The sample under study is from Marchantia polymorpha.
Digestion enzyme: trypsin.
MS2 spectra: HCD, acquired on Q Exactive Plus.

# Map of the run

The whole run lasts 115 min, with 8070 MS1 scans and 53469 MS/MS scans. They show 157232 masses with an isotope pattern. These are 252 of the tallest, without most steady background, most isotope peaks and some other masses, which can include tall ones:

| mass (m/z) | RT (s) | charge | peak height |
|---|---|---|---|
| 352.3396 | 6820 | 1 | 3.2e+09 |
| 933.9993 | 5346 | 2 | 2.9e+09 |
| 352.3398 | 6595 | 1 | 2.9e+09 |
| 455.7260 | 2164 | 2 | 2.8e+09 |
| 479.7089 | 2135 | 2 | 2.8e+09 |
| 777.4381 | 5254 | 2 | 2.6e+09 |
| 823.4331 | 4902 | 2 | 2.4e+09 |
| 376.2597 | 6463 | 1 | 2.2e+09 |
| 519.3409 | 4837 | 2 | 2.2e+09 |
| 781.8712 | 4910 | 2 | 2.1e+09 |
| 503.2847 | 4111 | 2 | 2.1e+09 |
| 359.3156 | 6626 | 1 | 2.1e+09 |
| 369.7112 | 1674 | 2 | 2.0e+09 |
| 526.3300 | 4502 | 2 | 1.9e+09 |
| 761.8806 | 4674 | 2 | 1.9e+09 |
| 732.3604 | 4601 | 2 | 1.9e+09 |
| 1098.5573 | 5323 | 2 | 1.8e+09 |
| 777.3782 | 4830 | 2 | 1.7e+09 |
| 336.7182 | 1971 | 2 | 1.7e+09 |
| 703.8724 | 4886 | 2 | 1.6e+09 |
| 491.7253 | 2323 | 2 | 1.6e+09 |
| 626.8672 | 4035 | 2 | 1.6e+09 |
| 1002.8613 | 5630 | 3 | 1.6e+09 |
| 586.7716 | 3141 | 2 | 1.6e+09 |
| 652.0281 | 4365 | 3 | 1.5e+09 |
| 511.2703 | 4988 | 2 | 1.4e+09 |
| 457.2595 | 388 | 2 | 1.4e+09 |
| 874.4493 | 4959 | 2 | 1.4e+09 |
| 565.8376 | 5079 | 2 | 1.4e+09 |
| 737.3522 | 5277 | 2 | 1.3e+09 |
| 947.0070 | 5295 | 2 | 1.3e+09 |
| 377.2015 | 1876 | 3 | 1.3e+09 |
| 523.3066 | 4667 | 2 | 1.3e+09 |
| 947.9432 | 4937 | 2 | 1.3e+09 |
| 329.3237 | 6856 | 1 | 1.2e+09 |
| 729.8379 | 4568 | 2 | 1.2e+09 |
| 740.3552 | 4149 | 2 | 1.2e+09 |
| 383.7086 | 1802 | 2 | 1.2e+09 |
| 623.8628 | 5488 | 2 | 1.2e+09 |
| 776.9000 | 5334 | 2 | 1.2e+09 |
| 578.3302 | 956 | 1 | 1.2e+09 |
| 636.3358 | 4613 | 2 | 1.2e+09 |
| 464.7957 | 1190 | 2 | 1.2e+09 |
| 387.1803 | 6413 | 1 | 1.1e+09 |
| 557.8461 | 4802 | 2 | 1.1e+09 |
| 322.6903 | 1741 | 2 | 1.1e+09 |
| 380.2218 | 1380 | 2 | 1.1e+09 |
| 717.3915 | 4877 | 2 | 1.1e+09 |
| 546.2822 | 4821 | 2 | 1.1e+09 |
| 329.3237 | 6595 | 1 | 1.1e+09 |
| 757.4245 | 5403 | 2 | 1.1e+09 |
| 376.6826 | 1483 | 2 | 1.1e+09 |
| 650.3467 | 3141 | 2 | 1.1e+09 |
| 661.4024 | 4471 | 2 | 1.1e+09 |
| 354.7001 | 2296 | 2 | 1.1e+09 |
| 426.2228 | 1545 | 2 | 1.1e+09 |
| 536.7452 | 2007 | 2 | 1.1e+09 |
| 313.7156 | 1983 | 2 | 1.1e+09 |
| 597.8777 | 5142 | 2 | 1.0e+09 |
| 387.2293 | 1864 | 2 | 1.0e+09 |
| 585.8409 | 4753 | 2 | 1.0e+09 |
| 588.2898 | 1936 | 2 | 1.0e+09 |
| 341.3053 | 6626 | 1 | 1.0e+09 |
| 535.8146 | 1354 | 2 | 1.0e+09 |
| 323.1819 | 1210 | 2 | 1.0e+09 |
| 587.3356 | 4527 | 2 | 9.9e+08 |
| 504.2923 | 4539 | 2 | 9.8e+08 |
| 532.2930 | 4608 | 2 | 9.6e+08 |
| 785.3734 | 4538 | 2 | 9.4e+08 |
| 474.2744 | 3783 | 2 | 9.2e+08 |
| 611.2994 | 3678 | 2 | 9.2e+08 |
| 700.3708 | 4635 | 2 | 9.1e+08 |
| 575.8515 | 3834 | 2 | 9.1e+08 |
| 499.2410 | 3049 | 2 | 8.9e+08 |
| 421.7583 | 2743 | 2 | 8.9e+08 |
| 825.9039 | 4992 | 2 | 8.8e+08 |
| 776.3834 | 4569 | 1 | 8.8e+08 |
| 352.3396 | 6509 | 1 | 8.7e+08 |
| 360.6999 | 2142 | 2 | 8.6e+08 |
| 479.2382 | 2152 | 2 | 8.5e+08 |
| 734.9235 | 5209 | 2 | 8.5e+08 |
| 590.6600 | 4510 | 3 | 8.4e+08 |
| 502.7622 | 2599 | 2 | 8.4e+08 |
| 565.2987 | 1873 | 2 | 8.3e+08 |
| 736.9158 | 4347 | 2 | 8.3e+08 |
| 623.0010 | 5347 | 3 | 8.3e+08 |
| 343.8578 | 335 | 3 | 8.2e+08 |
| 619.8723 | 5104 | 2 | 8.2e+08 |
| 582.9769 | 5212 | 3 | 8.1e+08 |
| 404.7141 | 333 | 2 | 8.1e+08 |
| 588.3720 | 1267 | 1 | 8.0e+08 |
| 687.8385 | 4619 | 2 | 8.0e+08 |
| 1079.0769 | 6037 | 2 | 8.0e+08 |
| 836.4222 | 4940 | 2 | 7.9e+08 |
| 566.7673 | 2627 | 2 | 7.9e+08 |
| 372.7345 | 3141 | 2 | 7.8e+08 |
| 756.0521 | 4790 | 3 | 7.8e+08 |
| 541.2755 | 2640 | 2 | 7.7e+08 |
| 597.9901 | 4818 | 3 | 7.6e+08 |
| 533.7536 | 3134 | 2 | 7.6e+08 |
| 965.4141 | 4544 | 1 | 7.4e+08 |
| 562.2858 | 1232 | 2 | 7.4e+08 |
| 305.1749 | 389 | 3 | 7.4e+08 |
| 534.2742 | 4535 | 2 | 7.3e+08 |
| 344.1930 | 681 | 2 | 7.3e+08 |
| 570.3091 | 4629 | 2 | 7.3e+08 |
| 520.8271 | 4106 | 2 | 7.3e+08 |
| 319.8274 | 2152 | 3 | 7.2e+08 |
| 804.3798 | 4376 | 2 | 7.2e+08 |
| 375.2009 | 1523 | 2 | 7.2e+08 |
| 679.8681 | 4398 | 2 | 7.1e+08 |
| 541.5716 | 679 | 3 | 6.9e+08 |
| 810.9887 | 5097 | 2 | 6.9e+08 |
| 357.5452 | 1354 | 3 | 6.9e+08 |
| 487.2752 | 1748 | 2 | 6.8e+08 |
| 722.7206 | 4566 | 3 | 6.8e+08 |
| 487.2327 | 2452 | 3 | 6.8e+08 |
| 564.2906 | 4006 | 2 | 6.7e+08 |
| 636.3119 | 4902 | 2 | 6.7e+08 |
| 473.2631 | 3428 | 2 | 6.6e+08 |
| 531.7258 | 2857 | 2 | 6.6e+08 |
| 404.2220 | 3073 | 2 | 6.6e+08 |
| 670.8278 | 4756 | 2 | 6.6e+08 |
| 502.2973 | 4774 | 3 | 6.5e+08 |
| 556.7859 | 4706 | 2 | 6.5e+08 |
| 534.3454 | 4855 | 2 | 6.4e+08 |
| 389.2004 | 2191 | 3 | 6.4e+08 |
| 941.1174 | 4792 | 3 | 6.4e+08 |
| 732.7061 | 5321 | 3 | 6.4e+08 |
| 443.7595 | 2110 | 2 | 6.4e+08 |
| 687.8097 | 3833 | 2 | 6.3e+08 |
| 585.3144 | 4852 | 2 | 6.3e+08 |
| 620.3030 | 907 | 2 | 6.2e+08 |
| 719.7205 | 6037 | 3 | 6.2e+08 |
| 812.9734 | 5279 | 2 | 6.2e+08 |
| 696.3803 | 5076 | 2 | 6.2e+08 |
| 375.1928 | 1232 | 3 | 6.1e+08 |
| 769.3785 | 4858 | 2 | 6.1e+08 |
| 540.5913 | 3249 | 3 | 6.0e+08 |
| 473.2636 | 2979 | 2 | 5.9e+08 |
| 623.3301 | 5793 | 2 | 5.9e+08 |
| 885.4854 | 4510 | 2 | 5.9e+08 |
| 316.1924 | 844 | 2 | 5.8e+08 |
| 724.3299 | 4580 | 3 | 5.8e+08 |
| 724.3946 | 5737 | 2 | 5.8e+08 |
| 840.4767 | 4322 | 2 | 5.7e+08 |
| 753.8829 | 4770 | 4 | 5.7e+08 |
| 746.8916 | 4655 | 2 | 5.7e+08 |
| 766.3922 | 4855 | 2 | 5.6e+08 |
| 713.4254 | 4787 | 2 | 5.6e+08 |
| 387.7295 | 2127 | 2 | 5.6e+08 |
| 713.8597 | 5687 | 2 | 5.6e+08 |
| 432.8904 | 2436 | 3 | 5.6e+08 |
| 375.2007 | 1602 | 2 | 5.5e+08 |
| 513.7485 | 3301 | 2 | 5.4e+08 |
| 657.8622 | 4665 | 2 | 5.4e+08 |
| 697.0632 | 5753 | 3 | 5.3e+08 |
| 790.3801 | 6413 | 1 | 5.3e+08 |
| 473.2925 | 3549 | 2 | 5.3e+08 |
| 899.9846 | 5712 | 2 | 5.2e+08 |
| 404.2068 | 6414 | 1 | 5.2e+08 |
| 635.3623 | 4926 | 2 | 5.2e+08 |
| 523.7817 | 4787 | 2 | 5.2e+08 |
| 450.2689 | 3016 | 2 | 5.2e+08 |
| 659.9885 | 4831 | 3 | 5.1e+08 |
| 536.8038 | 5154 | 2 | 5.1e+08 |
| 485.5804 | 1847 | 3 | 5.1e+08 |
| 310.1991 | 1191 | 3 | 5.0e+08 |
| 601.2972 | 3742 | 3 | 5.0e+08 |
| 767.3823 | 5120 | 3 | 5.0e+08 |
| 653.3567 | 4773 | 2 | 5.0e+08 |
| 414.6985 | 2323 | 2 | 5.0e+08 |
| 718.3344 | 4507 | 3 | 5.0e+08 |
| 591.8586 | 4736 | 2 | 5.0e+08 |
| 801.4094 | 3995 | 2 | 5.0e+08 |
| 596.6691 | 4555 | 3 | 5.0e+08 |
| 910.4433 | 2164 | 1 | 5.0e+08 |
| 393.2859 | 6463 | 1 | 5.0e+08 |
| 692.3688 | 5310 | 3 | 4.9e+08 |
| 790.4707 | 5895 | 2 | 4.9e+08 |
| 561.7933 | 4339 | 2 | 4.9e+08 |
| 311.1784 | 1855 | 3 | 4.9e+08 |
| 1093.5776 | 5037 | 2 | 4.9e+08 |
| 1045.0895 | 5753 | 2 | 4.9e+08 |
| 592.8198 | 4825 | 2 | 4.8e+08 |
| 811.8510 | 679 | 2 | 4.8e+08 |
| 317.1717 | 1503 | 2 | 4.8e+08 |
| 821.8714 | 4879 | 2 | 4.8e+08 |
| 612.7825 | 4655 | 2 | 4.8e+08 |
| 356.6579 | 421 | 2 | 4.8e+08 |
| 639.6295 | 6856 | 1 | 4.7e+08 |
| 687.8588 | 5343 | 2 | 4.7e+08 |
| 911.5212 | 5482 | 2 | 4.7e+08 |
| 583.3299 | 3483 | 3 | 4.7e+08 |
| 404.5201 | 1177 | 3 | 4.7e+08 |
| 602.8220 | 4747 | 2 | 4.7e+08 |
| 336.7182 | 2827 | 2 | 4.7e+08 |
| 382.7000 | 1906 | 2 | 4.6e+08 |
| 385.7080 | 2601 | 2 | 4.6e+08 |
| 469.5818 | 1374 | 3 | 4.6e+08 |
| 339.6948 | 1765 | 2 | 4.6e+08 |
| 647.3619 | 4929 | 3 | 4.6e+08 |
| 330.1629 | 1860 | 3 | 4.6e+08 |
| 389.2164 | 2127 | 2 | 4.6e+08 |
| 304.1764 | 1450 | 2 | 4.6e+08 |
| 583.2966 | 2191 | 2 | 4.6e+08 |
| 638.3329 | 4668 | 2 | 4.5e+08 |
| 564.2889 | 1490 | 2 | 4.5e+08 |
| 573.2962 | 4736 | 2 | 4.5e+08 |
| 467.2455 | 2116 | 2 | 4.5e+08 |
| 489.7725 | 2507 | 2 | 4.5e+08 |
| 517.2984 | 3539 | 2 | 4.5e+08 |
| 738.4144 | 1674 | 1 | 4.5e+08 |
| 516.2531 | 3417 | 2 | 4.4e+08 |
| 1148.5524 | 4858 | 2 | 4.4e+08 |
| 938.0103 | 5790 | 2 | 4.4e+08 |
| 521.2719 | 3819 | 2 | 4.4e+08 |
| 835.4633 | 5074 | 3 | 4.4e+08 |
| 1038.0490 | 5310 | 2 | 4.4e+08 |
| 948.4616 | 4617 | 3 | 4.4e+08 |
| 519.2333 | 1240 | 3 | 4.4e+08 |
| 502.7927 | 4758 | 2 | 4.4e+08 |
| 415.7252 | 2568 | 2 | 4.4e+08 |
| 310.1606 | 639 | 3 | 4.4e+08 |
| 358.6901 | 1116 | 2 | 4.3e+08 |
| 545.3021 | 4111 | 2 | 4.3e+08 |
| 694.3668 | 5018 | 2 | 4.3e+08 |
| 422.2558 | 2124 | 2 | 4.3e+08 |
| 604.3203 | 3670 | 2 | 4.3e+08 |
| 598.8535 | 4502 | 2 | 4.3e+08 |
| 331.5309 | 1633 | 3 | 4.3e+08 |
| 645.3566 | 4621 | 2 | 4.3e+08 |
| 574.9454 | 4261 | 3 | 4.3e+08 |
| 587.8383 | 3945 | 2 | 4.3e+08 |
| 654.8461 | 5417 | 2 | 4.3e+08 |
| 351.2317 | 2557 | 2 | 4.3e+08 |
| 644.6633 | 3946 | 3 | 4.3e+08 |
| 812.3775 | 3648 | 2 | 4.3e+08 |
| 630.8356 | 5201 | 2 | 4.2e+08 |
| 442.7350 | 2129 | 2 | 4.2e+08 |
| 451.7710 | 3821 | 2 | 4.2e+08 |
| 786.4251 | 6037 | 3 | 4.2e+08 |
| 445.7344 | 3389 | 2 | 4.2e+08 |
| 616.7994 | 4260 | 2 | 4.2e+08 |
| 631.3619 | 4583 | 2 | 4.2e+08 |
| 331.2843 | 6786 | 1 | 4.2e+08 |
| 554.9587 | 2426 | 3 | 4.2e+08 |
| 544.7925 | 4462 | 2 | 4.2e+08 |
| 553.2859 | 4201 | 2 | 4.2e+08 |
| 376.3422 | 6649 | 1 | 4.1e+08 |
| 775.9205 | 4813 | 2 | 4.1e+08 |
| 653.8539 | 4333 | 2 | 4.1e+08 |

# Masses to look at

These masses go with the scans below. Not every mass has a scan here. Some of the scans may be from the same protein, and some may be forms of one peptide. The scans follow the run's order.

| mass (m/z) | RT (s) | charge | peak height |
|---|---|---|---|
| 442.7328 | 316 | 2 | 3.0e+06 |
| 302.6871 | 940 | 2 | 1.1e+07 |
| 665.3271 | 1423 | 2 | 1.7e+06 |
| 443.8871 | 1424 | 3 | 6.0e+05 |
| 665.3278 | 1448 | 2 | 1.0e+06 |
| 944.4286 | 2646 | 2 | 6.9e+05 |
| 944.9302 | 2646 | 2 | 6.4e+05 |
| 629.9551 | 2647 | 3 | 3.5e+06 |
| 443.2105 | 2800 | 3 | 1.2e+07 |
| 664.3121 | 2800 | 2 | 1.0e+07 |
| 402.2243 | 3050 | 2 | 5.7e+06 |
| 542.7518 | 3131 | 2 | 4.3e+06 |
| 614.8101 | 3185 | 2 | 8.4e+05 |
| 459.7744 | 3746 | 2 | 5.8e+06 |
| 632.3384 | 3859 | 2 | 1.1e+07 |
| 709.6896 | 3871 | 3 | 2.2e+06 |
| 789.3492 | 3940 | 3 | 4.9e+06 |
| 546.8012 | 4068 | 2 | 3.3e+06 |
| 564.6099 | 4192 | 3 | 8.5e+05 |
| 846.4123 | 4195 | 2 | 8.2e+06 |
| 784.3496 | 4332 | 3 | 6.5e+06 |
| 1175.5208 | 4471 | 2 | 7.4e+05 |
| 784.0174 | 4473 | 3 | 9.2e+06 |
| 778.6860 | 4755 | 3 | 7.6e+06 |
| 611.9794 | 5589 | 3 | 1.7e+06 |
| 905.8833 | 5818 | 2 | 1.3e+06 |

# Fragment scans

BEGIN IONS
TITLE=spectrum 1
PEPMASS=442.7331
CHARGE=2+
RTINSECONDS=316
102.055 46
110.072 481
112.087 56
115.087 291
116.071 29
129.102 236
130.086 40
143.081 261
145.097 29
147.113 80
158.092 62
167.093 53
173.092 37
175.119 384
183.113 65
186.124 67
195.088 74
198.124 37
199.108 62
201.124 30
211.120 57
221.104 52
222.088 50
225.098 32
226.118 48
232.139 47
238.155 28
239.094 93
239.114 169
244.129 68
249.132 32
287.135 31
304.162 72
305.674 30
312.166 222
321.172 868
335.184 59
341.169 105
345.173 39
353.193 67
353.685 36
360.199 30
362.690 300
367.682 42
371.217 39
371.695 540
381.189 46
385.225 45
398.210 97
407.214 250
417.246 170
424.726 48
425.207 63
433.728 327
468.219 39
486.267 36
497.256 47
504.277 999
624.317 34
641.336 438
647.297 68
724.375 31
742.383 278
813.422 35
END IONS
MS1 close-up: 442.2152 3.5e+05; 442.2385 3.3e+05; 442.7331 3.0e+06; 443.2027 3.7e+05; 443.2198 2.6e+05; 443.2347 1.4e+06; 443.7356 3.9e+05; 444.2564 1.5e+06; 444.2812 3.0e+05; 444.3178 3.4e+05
Putative IDs:
1. AATHSIER, 99%
From: Phenylalanine ammonia-lyase (Mp_4g14110, A0AAF6B9R2)
Fragment annotation: 175.12 (y1), 304.16 (y2), 417.25 (y3), 504.28 (y4), 641.34 (y5), 321.17 (y5^2), 742.38 (y6), 371.70 (y6^2), 813.42 (y7), 407.21 (y7^2), 143.08 (b2), 244.13 (b3), 381.19 (b4), 468.22 (b5), 158.09 (y1-NH3), 287.14 (y2-NH3), 486.27 (y4-H2O), 312.17 (y5-H2O^2), 724.38 (y6-H2O), 362.69 (y6-H2O^2), 398.21 (y7-H2O^2), 226.12 (b3-H2O), 115.09 (a2), 353.19 (a4), 433.73 (precursor-H2O^2), 145.10 (int(AT-CO)), 173.09 (int(AT)), 183.11 (int(SI-H2O)), 201.12 (int(SI)), 211.12 (int(TH-CO)), 221.10 (int(TH-H2O)), 225.10 (int(HS)), 239.11 (int(TH)), 102.06 (imm E), 110.07 (imm H), 112.09 (imm R-NH3)

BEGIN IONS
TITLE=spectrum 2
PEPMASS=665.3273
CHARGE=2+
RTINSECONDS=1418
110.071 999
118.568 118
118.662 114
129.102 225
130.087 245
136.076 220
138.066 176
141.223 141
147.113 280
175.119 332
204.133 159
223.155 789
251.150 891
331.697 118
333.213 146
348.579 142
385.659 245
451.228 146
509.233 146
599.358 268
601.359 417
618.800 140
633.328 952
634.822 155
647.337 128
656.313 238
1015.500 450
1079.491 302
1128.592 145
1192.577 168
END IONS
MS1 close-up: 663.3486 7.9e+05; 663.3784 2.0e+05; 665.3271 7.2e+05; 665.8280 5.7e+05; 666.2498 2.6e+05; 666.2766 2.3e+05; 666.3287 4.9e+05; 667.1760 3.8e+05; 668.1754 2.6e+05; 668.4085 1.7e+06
Putative IDs:
1. HLEENM[+15.9949]QVSVK, 99%
From: Phenylalanine ammonia-lyase (Mp_4g14110, A0AAF6B9R2)
Fragment annotation: 147.11 (y1), 333.21 (y3), 1079.49 (y9), 1192.58 (y10), 251.15 (b2), 509.23 (b4), 385.66 (b6^2), 129.10 (y1-H2O), 130.09 (y1-NH3), 1015.50 (y9-CH4SO), 1128.59 (y10-CH4SO), 223.16 (a2), 633.33 (precursor-CH4SO^2), 656.31 (precursor-H2O^2), 110.07 (imm H)

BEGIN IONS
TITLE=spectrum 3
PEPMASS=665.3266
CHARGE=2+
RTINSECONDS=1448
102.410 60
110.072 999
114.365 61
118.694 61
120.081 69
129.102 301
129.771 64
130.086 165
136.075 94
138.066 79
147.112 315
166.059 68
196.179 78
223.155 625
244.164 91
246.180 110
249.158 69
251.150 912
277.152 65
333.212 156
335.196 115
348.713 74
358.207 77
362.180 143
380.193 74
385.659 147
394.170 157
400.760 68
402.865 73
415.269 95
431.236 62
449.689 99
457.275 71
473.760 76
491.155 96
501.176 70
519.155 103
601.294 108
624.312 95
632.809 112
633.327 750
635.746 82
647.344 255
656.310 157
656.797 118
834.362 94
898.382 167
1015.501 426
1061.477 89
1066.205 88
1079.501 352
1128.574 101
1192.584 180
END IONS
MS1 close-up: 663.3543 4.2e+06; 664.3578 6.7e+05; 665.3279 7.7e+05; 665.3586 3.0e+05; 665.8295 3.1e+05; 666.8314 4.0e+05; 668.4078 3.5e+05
Same precursor as scan 2. Shared peaks include that scan's b2, b6^2, y1, y3, y9 and y10.
Putative IDs:
1. HLEENM[+15.9949]QVSVK, 99%
From: Phenylalanine ammonia-lyase (Mp_4g14110, A0AAF6B9R2)
Fragment annotation: 147.11 (y1), 246.18 (y2), 333.21 (y3), 1079.50 (y9), 1192.58 (y10), 251.15 (b2), 380.19 (b3), 385.66 (b6^2), 449.69 (b7^2), 129.10 (y1-H2O), 130.09 (y1-NH3), 1015.50 (y9-CH4SO), 362.18 (b3-H2O), 223.16 (a2), 633.33 (precursor-CH4SO^2), 110.07 (imm H)

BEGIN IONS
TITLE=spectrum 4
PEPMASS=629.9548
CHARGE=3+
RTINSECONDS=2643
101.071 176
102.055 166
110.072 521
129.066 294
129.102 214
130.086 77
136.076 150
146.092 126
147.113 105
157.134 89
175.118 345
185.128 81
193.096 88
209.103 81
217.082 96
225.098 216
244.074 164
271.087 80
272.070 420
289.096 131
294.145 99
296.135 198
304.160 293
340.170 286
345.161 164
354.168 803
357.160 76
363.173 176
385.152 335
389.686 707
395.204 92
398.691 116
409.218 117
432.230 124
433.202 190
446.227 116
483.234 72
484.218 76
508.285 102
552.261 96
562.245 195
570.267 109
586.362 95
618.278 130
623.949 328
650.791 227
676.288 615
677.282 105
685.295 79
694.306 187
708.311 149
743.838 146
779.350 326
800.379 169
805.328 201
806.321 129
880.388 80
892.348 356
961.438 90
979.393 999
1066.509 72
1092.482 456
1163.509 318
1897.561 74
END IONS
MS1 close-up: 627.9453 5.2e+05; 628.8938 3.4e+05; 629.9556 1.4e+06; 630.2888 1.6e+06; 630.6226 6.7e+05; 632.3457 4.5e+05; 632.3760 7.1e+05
Putative IDs:
1. QC[+57.0215]LVSHALSSENEEER, 99%
From: Phenylalanine ammonia-lyase (Mp_4g14110, A0AAF6B9R2)
Fragment annotation: 175.12 (y1), 304.16 (y2), 433.20 (y3), 562.25 (y4), 676.29 (y5), 805.33 (y6), 979.39 (y8), 1092.48 (y9), 1163.51 (y10), 650.79 (y11^2), 694.31 (y12^2), 743.84 (y13^2), 800.38 (y14^2), 880.39 (y15^2), 289.10 (b2), 363.17 (b6^2), 398.69 (b7^2), 685.30 (y12-H2O^2), 271.09 (b2-H2O), 272.07 (b2-NH3), 385.15 (b3-NH3), 483.23 (b4-H2O), 484.22 (b4-NH3), 570.27 (b5-H2O), 708.31 (b6-NH3), 354.17 (b6-H2O^2), 779.35 (b7-NH3), 389.69 (b7-H2O^2), 446.23 (b8-H2O^2), 101.07 (a1), 623.95 (precursor-H2O^3), 157.13 (int(AL-CO)), 185.13 (int(AL)), 209.10 (int(HA)), 217.08 (int(SE)), 225.10 (int(SH)), 296.14 (int(SHA)), 395.20 (int(VSHA)), 409.22 (int(SHAL)), 102.06 (imm E), 110.07 (imm H)

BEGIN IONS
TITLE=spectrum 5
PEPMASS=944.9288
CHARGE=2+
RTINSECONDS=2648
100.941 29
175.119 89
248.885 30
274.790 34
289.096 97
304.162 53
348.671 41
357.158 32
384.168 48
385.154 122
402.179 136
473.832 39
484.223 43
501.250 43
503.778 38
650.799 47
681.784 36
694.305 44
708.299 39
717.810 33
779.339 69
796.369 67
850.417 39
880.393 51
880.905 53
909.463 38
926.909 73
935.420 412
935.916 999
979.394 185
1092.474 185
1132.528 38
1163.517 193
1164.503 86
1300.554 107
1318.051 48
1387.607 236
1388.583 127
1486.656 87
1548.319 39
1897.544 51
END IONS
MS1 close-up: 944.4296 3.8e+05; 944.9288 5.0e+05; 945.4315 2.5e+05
Putative IDs:
1. QC[+57.0215]LVSHALSSENEEER isolated at M+1, 99%
From: Phenylalanine ammonia-lyase (Mp_4g14110, A0AAF6B9R2)
Fragment annotation: 175.12 (y1), 304.16 (y2), 979.39 (y8), 1092.47 (y9), 1163.52 (y10), 1300.55 (y11), 650.80 (y11^2), 1387.61 (y12), 694.31 (y12^2), 1486.66 (y13), 880.39 (y15^2), 289.10 (b2), 402.18 (b3), 501.25 (b4), 796.37 (b7), 909.46 (b8), 384.17 (b3-H2O), 385.15 (b3-NH3), 484.22 (b4-NH3), 779.34 (b7-NH3), 935.42 (precursor-H2O^2), 935.92 (precursor-NH3^2)

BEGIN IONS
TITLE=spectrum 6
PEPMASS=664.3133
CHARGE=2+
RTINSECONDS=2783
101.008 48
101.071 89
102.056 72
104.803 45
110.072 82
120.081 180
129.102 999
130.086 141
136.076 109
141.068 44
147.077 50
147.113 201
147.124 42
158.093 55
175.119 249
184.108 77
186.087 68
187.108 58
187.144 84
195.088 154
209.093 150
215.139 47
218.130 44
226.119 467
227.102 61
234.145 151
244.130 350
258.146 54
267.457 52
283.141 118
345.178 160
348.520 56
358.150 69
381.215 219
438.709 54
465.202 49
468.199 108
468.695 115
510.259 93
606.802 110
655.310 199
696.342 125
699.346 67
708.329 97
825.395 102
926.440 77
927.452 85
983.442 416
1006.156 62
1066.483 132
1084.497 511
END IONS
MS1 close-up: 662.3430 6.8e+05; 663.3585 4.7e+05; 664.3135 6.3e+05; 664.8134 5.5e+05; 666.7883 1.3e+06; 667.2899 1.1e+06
Putative IDs:
1. DKTGTEWEFSK, 99%
From: Carbamoyl phosphate synthase small chain, chloroplastic (AXG93_3846s1130, A0A176VJ68)
Fragment annotation: 147.11 (y1), 234.15 (y2), 381.22 (y3), 510.26 (y4), 696.34 (y5), 926.44 (y7), 983.44 (y8), 1084.50 (y9), 606.80 (y10^2), 244.13 (b2), 345.18 (b3), 129.10 (y1-H2O), 130.09 (y1-NH3), 1066.48 (y9-H2O), 226.12 (b2-H2O), 227.10 (b2-NH3), 465.20 (b8-H2O^2), 655.31 (precursor-H2O^2), 102.06 (imm E), 120.08 (imm F)

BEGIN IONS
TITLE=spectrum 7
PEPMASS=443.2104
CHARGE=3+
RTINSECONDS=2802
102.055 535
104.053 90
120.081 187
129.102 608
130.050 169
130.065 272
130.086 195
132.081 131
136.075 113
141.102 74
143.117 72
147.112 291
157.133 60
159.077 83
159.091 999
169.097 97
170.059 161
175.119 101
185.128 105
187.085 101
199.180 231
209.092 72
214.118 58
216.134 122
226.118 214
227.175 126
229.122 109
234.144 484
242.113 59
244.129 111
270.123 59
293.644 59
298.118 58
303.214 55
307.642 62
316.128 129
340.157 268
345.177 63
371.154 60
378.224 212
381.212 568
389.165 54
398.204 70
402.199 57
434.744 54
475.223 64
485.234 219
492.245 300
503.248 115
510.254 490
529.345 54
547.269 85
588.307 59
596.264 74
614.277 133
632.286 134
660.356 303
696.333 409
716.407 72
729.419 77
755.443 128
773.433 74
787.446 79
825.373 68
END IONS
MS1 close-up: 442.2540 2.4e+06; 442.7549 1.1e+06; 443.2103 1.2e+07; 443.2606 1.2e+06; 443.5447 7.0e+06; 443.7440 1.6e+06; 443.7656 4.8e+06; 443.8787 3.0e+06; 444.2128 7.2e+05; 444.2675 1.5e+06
The same neutral mass as scan 6, at another charge and at about the same time. The peaks in common include scan 6's b2, b3, y1, y2, y3, y4 and y5.
Putative IDs:
1. DKTGTEWEFSK, 99%
From: Carbamoyl phosphate synthase small chain, chloroplastic (AXG93_3846s1130, A0A176VJ68)
Fragment annotation: 147.11 (y1), 234.14 (y2), 381.21 (y3), 510.25 (y4), 696.33 (y5), 825.37 (y6), 244.13 (b2), 345.18 (b3), 402.20 (b4), 503.25 (b5), 632.29 (b6), 129.10 (y1-H2O), 130.09 (y1-NH3), 492.25 (y4-H2O), 340.16 (y5-NH3^2), 226.12 (b2-H2O), 485.23 (b5-H2O), 614.28 (b6-H2O), 307.64 (b6-H2O^2), 216.13 (a2), 159.08 (int(TG)), 298.12 (int(EW-H2O)), 316.13 (int(EW)), 389.17 (int(TGTE)), 102.06 (imm E), 120.08 (imm F), 159.09 (imm W)

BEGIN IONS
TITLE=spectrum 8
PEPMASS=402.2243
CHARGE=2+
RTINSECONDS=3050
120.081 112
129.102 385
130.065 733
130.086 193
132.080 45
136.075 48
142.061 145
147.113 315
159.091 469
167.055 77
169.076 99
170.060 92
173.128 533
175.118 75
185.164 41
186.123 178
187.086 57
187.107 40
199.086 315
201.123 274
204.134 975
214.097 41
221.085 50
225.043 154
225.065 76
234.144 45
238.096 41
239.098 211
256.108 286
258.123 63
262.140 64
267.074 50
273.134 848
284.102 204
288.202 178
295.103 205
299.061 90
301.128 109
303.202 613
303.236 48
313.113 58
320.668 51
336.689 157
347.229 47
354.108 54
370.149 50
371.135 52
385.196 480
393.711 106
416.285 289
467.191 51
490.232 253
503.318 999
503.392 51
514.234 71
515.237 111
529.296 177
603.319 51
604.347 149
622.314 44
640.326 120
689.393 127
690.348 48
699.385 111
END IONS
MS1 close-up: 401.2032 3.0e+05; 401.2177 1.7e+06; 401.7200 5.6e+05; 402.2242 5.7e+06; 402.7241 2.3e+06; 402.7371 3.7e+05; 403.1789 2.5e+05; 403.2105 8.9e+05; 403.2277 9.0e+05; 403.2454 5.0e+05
Putative IDs:
1. NWSIVGK, 99%
From: Carbamoyl phosphate synthase small chain, chloroplastic (AXG93_3846s1130, A0A176VJ68)
Fragment annotation: 147.11 (y1), 204.13 (y2), 303.20 (y3), 416.29 (y4), 503.32 (y5), 689.39 (y6), 301.13 (b2), 129.10 (y1-H2O), 130.09 (y1-NH3), 186.12 (y2-H2O), 187.11 (y2-NH3), 336.69 (y6-NH3^2), 284.10 (b2-NH3), 370.15 (b3-H2O), 371.14 (b3-NH3), 273.13 (a2), 393.71 (precursor-NH3^2), 173.13 (int(SI-CO)), 201.12 (int(SI)), 159.09 (imm W)

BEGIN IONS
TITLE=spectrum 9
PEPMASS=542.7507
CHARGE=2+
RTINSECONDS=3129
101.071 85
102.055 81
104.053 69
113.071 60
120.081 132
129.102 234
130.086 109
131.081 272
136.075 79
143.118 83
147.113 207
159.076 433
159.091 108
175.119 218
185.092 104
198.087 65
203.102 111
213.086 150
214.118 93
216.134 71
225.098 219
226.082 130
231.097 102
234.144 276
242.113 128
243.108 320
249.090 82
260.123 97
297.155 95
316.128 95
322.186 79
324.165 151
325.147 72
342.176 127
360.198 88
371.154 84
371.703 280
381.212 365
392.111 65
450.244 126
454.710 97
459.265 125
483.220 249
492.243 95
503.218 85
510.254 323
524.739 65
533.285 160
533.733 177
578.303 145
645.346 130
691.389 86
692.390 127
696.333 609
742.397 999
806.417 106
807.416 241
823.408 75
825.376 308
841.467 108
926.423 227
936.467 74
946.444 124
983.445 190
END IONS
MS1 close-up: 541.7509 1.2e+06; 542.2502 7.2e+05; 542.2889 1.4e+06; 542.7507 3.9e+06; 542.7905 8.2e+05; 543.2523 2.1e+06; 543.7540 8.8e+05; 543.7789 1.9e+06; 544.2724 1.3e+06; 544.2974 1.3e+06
Against scan 7, the neutral mass is about 243.12 Da lighter. Shared peaks include scan 7's y1, y2, y3, y4, y5 and y6. Moved by the same mass: that scan's b4 to 159.08 (b2 here), b5 to 260.12 (b3 here).
Putative IDs:
1. TGTEWEFSK, 99%
From: Carbamoyl phosphate synthase small chain, chloroplastic (AXG93_3846s1130, A0A176VJ68)
Fragment annotation: 147.11 (y1), 234.14 (y2), 381.21 (y3), 510.25 (y4), 696.33 (y5), 825.38 (y6), 926.42 (y7), 983.45 (y8), 159.08 (b2), 260.12 (b3), 129.10 (y1-H2O), 130.09 (y1-NH3), 216.13 (y2-H2O), 492.24 (y4-H2O), 454.71 (y7-H2O^2), 483.22 (y8-H2O^2), 242.11 (b3-H2O), 371.15 (b4-H2O), 131.08 (a2), 203.10 (int(TE-CO)), 213.09 (int(TE-H2O)), 231.10 (int(TE)), 316.13 (int(EW)), 102.06 (imm E), 120.08 (imm F), 159.09 (imm W)
Probably mixed in: QNVPWVQGR (2+), giving 175.12 (y1), 243.11 (b2), 342.18 (b3), 360.20 (y3), 459.27 (y4), 645.35 (y5), 742.40 (y6), 841.47 (y7)

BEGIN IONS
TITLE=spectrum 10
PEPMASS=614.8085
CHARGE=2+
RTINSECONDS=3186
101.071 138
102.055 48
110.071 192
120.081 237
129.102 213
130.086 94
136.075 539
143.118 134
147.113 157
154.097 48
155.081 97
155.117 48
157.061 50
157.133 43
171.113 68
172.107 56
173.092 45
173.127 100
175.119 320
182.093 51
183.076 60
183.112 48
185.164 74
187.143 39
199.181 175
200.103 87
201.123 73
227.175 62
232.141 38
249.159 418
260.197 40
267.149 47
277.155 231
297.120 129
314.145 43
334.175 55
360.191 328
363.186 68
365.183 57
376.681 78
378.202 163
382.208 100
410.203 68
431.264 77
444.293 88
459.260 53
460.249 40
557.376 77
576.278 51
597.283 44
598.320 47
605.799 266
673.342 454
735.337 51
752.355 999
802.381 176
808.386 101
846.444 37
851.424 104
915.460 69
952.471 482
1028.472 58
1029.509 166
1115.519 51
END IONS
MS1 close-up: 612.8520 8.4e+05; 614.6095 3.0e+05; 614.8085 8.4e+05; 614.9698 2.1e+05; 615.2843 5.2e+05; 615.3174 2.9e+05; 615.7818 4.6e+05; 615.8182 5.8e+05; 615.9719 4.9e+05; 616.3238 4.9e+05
Putative IDs:
1. QANIEPWNTR, 95%
From: Dipeptidyl peptidase 3 (Mp_5g09960, A0AAF6BGS0)
Fragment annotation: 175.12 (y1), 576.28 (y4), 673.34 (y5), 802.38 (y6), 915.46 (y7), 1029.51 (y8), 200.10 (b2), 314.15 (b3), 182.09 (b2-H2O), 183.08 (b2-NH3), 297.12 (b3-NH3), 410.20 (b4-NH3), 101.07 (a1), 172.11 (a2), 605.80 (precursor-H2O^2), 102.06 (imm E)

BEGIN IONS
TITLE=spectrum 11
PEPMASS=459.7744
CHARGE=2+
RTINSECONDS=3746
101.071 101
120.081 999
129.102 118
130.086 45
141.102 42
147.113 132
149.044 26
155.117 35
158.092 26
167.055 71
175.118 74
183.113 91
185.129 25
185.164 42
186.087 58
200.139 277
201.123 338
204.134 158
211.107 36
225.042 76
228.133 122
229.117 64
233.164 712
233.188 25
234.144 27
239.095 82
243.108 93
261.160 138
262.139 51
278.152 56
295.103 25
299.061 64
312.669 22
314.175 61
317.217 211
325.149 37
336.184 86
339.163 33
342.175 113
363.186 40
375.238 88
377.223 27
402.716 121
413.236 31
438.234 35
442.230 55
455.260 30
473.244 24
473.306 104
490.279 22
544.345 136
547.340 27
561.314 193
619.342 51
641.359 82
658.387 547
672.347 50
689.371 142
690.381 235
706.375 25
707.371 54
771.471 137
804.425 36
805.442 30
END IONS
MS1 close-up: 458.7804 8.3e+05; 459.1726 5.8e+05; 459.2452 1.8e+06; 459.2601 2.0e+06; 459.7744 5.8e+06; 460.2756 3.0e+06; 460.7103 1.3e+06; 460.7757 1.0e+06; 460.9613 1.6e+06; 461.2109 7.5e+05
Putative IDs:
1. FLNAGVLGK, 98%
From: Phenylalanine ammonia-lyase (Mp_4g14110, A0AAF6B9R2)
Fragment annotation: 147.11 (y1), 204.13 (y2), 317.22 (y3), 473.31 (y5), 544.35 (y6), 658.39 (y7), 771.47 (y8), 261.16 (b2), 129.10 (y1-H2O), 130.09 (y1-NH3), 641.36 (y7-NH3), 233.16 (a2), 158.09 (int(NA-CO)), 186.09 (int(NA)), 200.14 (int(LN-CO)), 228.13 (int(LN)), 243.11 (int(NAG)), 342.18 (int(NAGV)), 120.08 (imm F)

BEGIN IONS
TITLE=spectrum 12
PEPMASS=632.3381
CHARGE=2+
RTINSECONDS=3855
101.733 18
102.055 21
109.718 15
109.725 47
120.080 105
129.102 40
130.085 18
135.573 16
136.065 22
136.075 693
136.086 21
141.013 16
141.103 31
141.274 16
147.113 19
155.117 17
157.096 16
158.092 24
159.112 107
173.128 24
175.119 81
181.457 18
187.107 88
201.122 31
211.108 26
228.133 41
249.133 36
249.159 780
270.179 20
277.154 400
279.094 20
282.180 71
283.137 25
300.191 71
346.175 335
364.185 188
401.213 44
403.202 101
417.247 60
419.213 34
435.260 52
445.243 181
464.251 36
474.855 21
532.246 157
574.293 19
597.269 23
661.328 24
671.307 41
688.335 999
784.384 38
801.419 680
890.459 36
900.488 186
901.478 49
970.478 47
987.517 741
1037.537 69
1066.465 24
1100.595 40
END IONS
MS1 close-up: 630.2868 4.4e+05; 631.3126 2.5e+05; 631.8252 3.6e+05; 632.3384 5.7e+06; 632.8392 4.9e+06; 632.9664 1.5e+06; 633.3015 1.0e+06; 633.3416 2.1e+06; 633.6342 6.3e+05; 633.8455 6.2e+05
Putative IDs:
1. YLSVIGVENNR, 99%
From: PsbP C-terminal domain-containing protein (AXG93_1881s1140, A0A176W5A0)
Fragment annotation: 175.12 (y1), 403.20 (y3), 532.25 (y4), 688.34 (y6), 801.42 (y7), 401.21 (y7^2), 900.49 (y8), 987.52 (y9), 1100.60 (y10), 277.15 (b2), 364.19 (b3), 158.09 (y1-NH3), 671.31 (y6-NH3), 346.18 (b3-H2O), 445.24 (b4-H2O), 249.16 (a2), 129.10 (int(GV-CO)), 157.10 (int(GV)), 159.11 (int(SV-CO)), 173.13 (int(LS-CO)), 187.11 (int(SV)), 201.12 (int(LS)), 270.18 (int(VIG)), 282.18 (int(LSV-H2O)), 300.19 (int(LSV)), 102.06 (imm E), 136.08 (imm Y)

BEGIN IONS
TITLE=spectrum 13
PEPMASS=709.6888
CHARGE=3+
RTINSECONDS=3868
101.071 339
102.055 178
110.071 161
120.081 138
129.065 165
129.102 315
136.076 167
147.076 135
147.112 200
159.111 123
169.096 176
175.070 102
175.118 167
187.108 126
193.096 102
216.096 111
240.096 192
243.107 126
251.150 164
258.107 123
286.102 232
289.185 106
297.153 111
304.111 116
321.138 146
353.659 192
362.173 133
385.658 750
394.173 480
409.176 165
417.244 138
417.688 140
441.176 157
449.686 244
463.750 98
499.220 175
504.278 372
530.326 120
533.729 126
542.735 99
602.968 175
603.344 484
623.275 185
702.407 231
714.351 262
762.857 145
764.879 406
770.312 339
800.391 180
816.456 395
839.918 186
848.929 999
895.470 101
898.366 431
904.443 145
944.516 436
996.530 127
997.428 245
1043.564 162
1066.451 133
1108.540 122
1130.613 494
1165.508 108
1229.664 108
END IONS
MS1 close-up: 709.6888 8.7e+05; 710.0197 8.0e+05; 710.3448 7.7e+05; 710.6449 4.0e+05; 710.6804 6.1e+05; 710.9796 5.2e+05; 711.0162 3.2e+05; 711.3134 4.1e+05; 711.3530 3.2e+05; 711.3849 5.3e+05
Putative IDs:
1. HLEENM[+15.9949]QVSVQNVVSQAAK, 99%
From: a variant or close relative of Phenylalanine ammonia-lyase (Mp_4g14110, A0AAF6B9R2)
Fragment annotation: 147.11 (y1), 289.19 (y3), 417.24 (y4), 504.28 (y5), 603.34 (y6), 702.41 (y7), 816.46 (y8), 944.52 (y9), 1043.56 (y10), 1130.61 (y11), 1229.66 (y12), 251.15 (b2), 623.28 (b5), 770.31 (b6), 385.66 (b6^2), 898.37 (b7), 449.69 (b7^2), 997.43 (b8), 499.22 (b8^2), 542.74 (b9^2), 762.86 (b13^2), 129.10 (y1-H2O), 463.75 (y9-H2O^2), 441.18 (b7-NH3^2), 1066.45 (b9-H2O), 533.73 (b9-H2O^2), 1165.51 (b10-H2O), 159.11 (int(VS-CO)), 169.10 (int(VS-H2O)), 187.11 (int(VS)), 216.10 (int(SQ)), 243.11 (int(QN)), 101.07 (imm Q), 102.06 (imm E), 110.07 (imm H)

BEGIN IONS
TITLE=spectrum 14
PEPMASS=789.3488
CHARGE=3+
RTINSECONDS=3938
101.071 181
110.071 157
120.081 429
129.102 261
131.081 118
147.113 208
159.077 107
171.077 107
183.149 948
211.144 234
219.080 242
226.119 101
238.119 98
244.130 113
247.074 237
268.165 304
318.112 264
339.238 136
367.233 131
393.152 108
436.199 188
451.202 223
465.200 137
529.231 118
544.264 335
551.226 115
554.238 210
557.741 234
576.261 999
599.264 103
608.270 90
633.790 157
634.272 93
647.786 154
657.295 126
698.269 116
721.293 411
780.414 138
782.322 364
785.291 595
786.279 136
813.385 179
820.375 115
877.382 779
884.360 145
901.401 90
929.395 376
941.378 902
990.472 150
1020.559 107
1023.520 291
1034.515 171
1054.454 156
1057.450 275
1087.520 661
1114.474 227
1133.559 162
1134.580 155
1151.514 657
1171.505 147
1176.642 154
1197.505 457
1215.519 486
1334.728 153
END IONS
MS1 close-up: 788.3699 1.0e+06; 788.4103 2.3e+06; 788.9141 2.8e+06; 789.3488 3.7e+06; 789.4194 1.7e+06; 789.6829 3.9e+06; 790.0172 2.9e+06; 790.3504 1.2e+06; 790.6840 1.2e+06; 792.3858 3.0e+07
Putative IDs:
1. DMAVHGGNFQGTPIGVSM[+15.9949]DNM[+15.9949]R, 99%
From: Phenylalanine ammonia-lyase (Mp_4g14110, A0AAF6B9R2)
Fragment annotation: 436.20 (y3), 551.23 (y4), 698.27 (y5), 785.29 (y6), 393.15 (y6^2), 884.36 (y7), 941.38 (y8), 1054.45 (y9), 1151.51 (y10), 576.26 (y10^2), 247.07 (b2), 318.11 (b3), 554.24 (b5), 782.32 (b8), 929.40 (b9), 465.20 (b9^2), 1057.45 (b10), 529.23 (b10^2), 1114.47 (b11), 557.74 (b11^2), 1215.52 (b12), 608.27 (b12^2), 721.29 (y6-CH4SO), 877.38 (y8-CH4SO), 990.47 (y9-CH4SO), 1087.52 (y10-CH4SO), 544.26 (y10-CH4SO^2), 1197.51 (b12-H2O), 599.26 (b12-H2O^2), 647.79 (b13-H2O^2), 219.08 (a2), 901.40 (a9), 131.08 (int(GT-CO)), 159.08 (int(GT)), 183.15 (int(PI-CO)), 211.14 (int(PI)), 226.12 (int(GVS-H2O)), 244.13 (int(GVS)), 268.17 (int(PIG)), 367.23 (int(PIGV)), 101.07 (imm Q), 110.07 (imm H), 120.08 (imm F)

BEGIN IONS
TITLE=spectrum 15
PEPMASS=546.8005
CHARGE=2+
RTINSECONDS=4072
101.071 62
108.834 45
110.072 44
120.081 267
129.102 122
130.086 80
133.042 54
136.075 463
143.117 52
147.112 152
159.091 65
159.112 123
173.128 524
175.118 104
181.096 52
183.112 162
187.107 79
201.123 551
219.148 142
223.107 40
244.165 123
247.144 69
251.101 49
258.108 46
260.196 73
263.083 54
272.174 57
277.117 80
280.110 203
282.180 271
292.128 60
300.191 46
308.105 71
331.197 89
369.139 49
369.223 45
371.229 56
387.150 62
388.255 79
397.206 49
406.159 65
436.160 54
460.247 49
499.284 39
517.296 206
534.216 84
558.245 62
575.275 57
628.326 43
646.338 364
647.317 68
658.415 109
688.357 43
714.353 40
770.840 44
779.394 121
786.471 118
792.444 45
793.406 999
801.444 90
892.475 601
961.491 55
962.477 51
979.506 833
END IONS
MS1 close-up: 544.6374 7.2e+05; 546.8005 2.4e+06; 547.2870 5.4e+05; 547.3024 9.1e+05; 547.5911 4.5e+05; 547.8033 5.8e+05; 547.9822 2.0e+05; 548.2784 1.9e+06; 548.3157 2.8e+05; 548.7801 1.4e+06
Putative IDs:
1. ISVFEEQLK, 99%
From: a variant or close relative of Phenylalanine ammonia-lyase (Mp_4g14110, A0AAF6B9R2)
Fragment annotation: 147.11 (y1), 260.20 (y2), 388.26 (y3), 517.30 (y4), 646.34 (y5), 793.41 (y6), 397.21 (y6^2), 892.48 (y7), 979.51 (y8), 201.12 (b2), 300.19 (b3), 129.10 (y1-H2O), 130.09 (y1-NH3), 371.23 (y3-NH3), 499.28 (y4-H2O), 628.33 (y5-H2O), 961.49 (y8-H2O), 962.48 (y8-NH3), 183.11 (b2-H2O), 282.18 (b3-H2O), 173.13 (a2), 159.11 (int(SV-CO)), 187.11 (int(SV)), 219.15 (int(VF-CO)), 247.14 (int(VF)), 258.11 (int(EQ)), 277.12 (int(FE)), 369.14 (int(EEQ-H2O)), 387.15 (int(EEQ)), 406.16 (int(FEE)), 534.22 (int(FEEQ)), 101.07 (imm Q), 120.08 (imm F)

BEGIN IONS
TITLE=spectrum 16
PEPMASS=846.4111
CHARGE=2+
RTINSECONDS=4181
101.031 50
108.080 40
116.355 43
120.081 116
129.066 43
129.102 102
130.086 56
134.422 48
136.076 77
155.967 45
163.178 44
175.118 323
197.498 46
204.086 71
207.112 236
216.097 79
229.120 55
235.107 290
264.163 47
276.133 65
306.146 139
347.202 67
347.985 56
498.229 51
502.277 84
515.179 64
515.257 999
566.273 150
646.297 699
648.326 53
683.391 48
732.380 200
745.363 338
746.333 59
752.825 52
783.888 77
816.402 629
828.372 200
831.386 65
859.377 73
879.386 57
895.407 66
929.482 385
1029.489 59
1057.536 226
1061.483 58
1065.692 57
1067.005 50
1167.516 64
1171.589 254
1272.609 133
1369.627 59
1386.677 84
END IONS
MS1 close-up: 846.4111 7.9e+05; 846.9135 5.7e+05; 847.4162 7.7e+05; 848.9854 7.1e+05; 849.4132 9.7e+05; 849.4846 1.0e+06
Putative IDs:
1. SFANTNQLAVMPQDR, 99%
From: PsbP C-terminal domain-containing protein (AXG93_1881s1140, A0A176W5A0)
Fragment annotation: 175.12 (y1), 515.26 (y4), 646.30 (y5), 745.36 (y6), 816.40 (y7), 929.48 (y8), 1057.54 (y9), 1171.59 (y10), 1386.68 (y12), 235.11 (b2), 306.15 (b3), 498.23 (y4-NH3), 1029.49 (b10-NH3), 207.11 (a2), 216.10 (int(NT)), 120.08 (imm F)

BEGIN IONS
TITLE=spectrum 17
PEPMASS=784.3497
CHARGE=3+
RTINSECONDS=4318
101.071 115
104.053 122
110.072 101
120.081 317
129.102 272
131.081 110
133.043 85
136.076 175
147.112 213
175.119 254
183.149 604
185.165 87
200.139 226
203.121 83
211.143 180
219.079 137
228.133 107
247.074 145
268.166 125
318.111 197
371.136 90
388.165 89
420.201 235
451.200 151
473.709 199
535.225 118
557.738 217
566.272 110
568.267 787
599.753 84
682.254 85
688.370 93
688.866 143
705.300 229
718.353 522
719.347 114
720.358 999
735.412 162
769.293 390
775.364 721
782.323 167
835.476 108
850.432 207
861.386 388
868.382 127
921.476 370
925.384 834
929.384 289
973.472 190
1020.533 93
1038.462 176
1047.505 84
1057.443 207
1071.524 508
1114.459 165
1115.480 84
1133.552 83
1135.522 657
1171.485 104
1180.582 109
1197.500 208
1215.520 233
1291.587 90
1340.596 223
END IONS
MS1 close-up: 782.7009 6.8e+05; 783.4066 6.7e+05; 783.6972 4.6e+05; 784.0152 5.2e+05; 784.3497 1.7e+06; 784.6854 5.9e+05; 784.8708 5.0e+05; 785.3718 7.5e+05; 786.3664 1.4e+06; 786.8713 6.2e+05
Putative IDs:
1. DMAVHGGNFQGTPIGVSM[+15.9949]DNMR isolated at M+1, 99%
From: Phenylalanine ammonia-lyase (Mp_4g14110, A0AAF6B9R2)
Fragment annotation: 175.12 (y1), 420.20 (y3), 535.23 (y4), 682.25 (y5), 769.29 (y6), 925.38 (y8), 1038.46 (y9), 1135.52 (y10), 568.27 (y10^2), 247.07 (b2), 318.11 (b3), 782.32 (b8), 929.38 (b9), 1057.44 (b10), 1114.46 (b11), 557.74 (b11^2), 1215.52 (b12), 705.30 (y6-CH4SO), 1071.52 (y10-CH4SO), 861.39 (y16-H2O^2), 1197.50 (b12-H2O), 599.75 (b12-NH3^2), 219.08 (a2), 183.15 (int(PI-CO)), 211.14 (int(PI)), 268.17 (int(PIG)), 101.07 (imm Q), 104.05 (imm M), 110.07 (imm H), 120.08 (imm F)

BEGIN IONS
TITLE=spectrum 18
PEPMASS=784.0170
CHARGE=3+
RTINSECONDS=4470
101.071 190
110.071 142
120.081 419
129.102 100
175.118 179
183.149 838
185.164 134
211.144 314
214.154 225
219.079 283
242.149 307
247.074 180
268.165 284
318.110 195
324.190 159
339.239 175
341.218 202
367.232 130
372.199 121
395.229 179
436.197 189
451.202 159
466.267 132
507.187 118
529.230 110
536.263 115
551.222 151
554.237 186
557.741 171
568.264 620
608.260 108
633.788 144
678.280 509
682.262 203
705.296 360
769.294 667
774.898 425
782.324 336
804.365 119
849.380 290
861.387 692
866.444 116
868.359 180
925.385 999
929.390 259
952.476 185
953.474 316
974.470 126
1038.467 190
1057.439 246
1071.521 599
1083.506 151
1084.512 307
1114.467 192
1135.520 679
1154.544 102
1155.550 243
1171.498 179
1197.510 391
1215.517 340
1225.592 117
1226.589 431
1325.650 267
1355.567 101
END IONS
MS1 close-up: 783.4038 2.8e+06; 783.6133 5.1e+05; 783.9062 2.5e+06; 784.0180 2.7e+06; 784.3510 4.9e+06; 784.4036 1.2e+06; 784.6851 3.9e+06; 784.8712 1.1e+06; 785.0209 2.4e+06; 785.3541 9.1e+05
Relative to scan 14, this peptide measures about 16.00 Da lighter. Recurring here: scan 14's b10, b10^2, b11, b11^2, b12, b12^2, y3 and y4. Moved by the same mass: that scan's y5 to 682.26, y6 to 769.29, y7 to 868.36, y8 to 925.39, y9 to 1038.47.
Putative IDs:
1. DMAVHGGNFQGTPIGVSMDNM[+15.9949]R, 99%
From: Phenylalanine ammonia-lyase (Mp_4g14110, A0AAF6B9R2)
Fragment annotation: 175.12 (y1), 436.20 (y3), 551.22 (y4), 682.26 (y5), 769.29 (y6), 868.36 (y7), 925.39 (y8), 1038.47 (y9), 1135.52 (y10), 568.26 (y10^2), 247.07 (b2), 318.11 (b3), 554.24 (b5), 782.32 (b8), 929.39 (b9), 1057.44 (b10), 529.23 (b10^2), 1114.47 (b11), 557.74 (b11^2), 1215.52 (b12), 608.26 (b12^2), 372.20 (y3-CH4SO), 705.30 (y6-CH4SO), 804.37 (y7-CH4SO), 974.47 (y9-CH4SO), 1071.52 (y10-CH4SO), 536.26 (y10-CH4SO^2), 861.39 (y16-H2O^2), 1197.51 (b12-H2O), 219.08 (a2), 183.15 (int(PI-CO)), 211.14 (int(PI)), 268.17 (int(PIG)), 367.23 (int(PIGV)), 101.07 (imm Q), 110.07 (imm H), 120.08 (imm F)

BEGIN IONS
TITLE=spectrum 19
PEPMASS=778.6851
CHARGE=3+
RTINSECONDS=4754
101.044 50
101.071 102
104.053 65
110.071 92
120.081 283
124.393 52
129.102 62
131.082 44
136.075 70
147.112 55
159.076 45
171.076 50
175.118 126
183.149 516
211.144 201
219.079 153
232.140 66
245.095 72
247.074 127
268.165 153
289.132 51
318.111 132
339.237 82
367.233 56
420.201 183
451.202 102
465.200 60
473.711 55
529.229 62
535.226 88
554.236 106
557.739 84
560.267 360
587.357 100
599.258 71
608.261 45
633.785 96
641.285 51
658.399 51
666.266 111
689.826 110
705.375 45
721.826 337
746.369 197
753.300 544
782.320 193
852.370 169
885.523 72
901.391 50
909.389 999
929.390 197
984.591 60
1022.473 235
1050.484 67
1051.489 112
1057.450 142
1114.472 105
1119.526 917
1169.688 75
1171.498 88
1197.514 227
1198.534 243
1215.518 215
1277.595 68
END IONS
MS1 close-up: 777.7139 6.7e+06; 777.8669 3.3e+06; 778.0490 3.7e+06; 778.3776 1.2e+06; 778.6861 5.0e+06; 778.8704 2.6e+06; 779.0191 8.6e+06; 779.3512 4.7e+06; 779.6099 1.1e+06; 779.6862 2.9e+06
Compared with scan 18, the neutral mass is about 16.00 Da lighter. Shared peaks include that scan's b9, b10, b10^2, b11, b11^2, b12, b12^2 and y1. Moved by the same mass: that scan's y3 to 420.20, y4 to 535.23, y5 to 666.27, y6 to 753.30, y7 to 852.37.
Putative IDs:
1. DMAVHGGNFQGTPIGVSMDNMR, 99%
From: Phenylalanine ammonia-lyase (Mp_4g14110, A0AAF6B9R2)
Fragment annotation: 175.12 (y1), 420.20 (y3), 535.23 (y4), 666.27 (y5), 753.30 (y6), 852.37 (y7), 909.39 (y8), 1022.47 (y9), 1119.53 (y10), 560.27 (y10^2), 1277.60 (y12), 247.07 (b2), 318.11 (b3), 554.24 (b5), 782.32 (b8), 929.39 (b9), 465.20 (b9^2), 1057.45 (b10), 529.23 (b10^2), 1114.47 (b11), 557.74 (b11^2), 1215.52 (b12), 608.26 (b12^2), 289.13 (y2-NH3), 1197.51 (b12-H2O), 599.26 (b12-H2O^2), 219.08 (a2), 901.39 (a9), 131.08 (int(GT-CO)), 159.08 (int(GT)), 183.15 (int(PI-CO)), 211.14 (int(PI)), 268.17 (int(PIG)), 367.23 (int(PIGV)), 101.07 (imm Q), 104.05 (imm M), 110.07 (imm H), 120.08 (imm F)

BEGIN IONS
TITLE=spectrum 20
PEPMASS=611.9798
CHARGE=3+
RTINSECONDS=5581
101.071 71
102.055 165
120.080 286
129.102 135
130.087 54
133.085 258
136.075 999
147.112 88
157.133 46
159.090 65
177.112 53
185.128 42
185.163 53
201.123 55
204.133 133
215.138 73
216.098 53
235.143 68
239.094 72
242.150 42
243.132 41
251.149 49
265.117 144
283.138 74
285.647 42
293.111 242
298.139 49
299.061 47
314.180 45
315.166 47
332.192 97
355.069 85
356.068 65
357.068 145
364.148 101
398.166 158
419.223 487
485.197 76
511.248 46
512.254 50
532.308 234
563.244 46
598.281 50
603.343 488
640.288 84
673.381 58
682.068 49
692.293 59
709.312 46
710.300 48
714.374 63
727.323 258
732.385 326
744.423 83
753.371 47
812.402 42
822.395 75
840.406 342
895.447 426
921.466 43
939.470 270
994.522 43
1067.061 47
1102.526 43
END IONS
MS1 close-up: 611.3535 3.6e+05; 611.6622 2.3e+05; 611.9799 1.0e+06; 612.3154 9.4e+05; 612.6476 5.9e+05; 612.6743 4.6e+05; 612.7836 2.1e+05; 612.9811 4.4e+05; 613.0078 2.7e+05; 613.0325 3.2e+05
Putative IDs:
1. SPGQDIELVYEAISQGK, 99%
From: Phenylalanine ammonia-lyase (Mp_4g14110, A0AAF6B9R2)
Fragment annotation: 147.11 (y1), 204.13 (y2), 332.19 (y3), 419.22 (y4), 532.31 (y5), 603.34 (y6), 732.39 (y7), 895.45 (y8), 994.52 (y9), 485.20 (b5), 598.28 (b6), 727.32 (b7), 840.41 (b8), 939.47 (b9), 1102.53 (b10), 129.10 (y1-H2O), 130.09 (y1-NH3), 314.18 (y3-H2O), 315.17 (y3-NH3), 714.37 (y7-H2O), 709.31 (b7-H2O), 710.30 (b7-NH3), 822.40 (b8-H2O), 921.47 (b9-H2O), 157.13 (int(AI-CO)), 185.13 (int(AI)), 201.12 (int(IS)), 215.14 (int(IE-CO)), 216.10 (int(SQ)), 243.13 (int(IE)), 265.12 (int(YE-CO)), 283.14 (int(PGQ)), 293.11 (int(YE)), 364.15 (int(YEA)), 398.17 (int(PGQD)), 511.25 (int(PGQDI)), 640.29 (int(PGQDIE)), 101.07 (imm Q), 102.06 (imm E), 136.08 (imm Y)

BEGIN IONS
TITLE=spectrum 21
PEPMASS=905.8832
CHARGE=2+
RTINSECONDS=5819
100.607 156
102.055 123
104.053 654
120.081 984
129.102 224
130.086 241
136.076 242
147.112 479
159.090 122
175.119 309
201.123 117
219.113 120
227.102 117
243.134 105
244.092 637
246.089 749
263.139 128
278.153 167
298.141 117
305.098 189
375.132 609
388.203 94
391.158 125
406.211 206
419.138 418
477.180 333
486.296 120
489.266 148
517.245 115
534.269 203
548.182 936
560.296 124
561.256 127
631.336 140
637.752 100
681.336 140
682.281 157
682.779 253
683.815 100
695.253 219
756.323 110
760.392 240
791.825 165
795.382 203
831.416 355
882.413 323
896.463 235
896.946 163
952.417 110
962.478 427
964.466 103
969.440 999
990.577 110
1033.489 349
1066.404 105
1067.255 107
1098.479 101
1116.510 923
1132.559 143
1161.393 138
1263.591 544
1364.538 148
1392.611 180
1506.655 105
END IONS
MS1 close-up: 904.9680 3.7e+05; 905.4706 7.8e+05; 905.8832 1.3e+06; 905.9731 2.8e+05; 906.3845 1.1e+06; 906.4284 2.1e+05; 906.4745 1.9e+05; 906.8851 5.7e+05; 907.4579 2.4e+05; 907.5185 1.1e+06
Putative IDs:
1. [+42.0106]-MMNEFFSSNFQQMK, 99%
From: Phenylalanine ammonia-lyase (Mp_4g14110, A0AAF6B9R2)
Fragment annotation: 147.11 (y1), 278.15 (y2), 406.21 (y3), 534.27 (y4), 681.34 (y5), 795.38 (y6), 882.41 (y7), 969.44 (y8), 1116.51 (y9), 1263.59 (y10), 1392.61 (y11), 1506.66 (y12), 305.10 (b2), 419.14 (b3), 548.18 (b4), 695.25 (b5), 129.10 (y1-H2O), 130.09 (y1-NH3), 388.20 (y3-H2O), 517.25 (y4-NH3), 952.42 (y8-NH3), 244.09 (int(NE)), 246.09 (int(MN)), 375.13 (int(MNE)), 391.16 (int(NEF)), 102.06 (imm E), 104.05 (imm M), 120.08 (imm F)

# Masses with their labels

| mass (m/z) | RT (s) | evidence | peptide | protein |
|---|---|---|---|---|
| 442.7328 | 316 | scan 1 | AATHSIER | Phenylalanine ammonia-lyase (A0AAF6B9R2) |
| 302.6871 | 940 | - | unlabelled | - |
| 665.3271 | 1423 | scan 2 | HLEENM[+15.9949]QVSVK | Phenylalanine ammonia-lyase (A0AAF6B9R2) |
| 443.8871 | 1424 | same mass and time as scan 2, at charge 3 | HLEENM[+15.9949]QVSVK | Phenylalanine ammonia-lyase (A0AAF6B9R2) |
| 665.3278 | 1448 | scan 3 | HLEENM[+15.9949]QVSVK | Phenylalanine ammonia-lyase (A0AAF6B9R2) |
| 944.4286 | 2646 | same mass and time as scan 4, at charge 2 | QC[+57.0215]LVSHALSSENEEER | Phenylalanine ammonia-lyase (A0AAF6B9R2) |
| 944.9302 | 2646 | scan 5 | QC[+57.0215]LVSHALSSENEEER isolated at M+1 | Phenylalanine ammonia-lyase (A0AAF6B9R2) |
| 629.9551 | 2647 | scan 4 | QC[+57.0215]LVSHALSSENEEER | Phenylalanine ammonia-lyase (A0AAF6B9R2) |
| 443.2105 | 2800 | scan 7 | DKTGTEWEFSK | Carbamoyl phosphate synthase small chain, chloroplastic (A0A176VJ68) |
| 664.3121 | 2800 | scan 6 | DKTGTEWEFSK | Carbamoyl phosphate synthase small chain, chloroplastic (A0A176VJ68) |
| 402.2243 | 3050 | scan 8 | NWSIVGK | Carbamoyl phosphate synthase small chain, chloroplastic (A0A176VJ68) |
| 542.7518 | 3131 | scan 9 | TGTEWEFSK | Carbamoyl phosphate synthase small chain, chloroplastic (A0A176VJ68) |
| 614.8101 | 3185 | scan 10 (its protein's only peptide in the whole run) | QANIEPWNTR | Dipeptidyl peptidase 3 (A0AAF6BGS0) (rests on one peptide) |
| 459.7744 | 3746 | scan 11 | FLNAGVLGK | Phenylalanine ammonia-lyase (A0AAF6B9R2) |
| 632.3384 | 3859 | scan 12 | YLSVIGVENNR | PsbP C-terminal domain-containing protein (A0A176W5A0) |
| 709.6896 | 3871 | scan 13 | HLEENM[+15.9949]QVSVQNVVSQAAK | a variant or close relative of Phenylalanine ammonia-lyase (A0AAF6B9R2) |
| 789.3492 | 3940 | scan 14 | DMAVHGGNFQGTPIGVSM[+15.9949]DNM[+15.9949]R | Phenylalanine ammonia-lyase (A0AAF6B9R2) |
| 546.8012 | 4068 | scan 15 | ISVFEEQLK | a variant or close relative of Phenylalanine ammonia-lyase (A0AAF6B9R2) |
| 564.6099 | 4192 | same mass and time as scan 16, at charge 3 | SFANTNQLAVMPQDR | PsbP C-terminal domain-containing protein (A0A176W5A0) |
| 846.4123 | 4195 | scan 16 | SFANTNQLAVMPQDR | PsbP C-terminal domain-containing protein (A0A176W5A0) |
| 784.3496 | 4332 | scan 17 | DMAVHGGNFQGTPIGVSM[+15.9949]DNMR isolated at M+1 | Phenylalanine ammonia-lyase (A0AAF6B9R2) |
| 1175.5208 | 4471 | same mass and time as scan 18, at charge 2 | DMAVHGGNFQGTPIGVSMDNM[+15.9949]R | Phenylalanine ammonia-lyase (A0AAF6B9R2) |
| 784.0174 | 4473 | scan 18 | DMAVHGGNFQGTPIGVSMDNM[+15.9949]R | Phenylalanine ammonia-lyase (A0AAF6B9R2) |
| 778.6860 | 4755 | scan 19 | DMAVHGGNFQGTPIGVSMDNMR | Phenylalanine ammonia-lyase (A0AAF6B9R2) |
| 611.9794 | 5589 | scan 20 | SPGQDIELVYEAISQGK | Phenylalanine ammonia-lyase (A0AAF6B9R2) |
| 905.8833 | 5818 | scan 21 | [+42.0106]-MMNEFFSSNFQQMK | Phenylalanine ammonia-lyase (A0AAF6B9R2) |

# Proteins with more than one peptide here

- Scans 1, 2, 3, 4, 5, 11, 13, 14, 15, 17, 18, 19, 20 and 21: 9 peptides of Phenylalanine ammonia-lyase (Mp_4g14110, A0AAF6B9R2) or of its close relatives.
- Scans 6, 7, 8 and 9: 3 peptides of Carbamoyl phosphate synthase small chain, chloroplastic (AXG93_3846s1130, A0A176VJ68). These scans cover residues 223-229 and 245-255 of its 453 residues.
- Scans 12 and 16: 2 peptides of PsbP C-terminal domain-containing protein (AXG93_1881s1140, A0A176W5A0). These scans cover residues 201-215 and 225-235 of its 269 residues.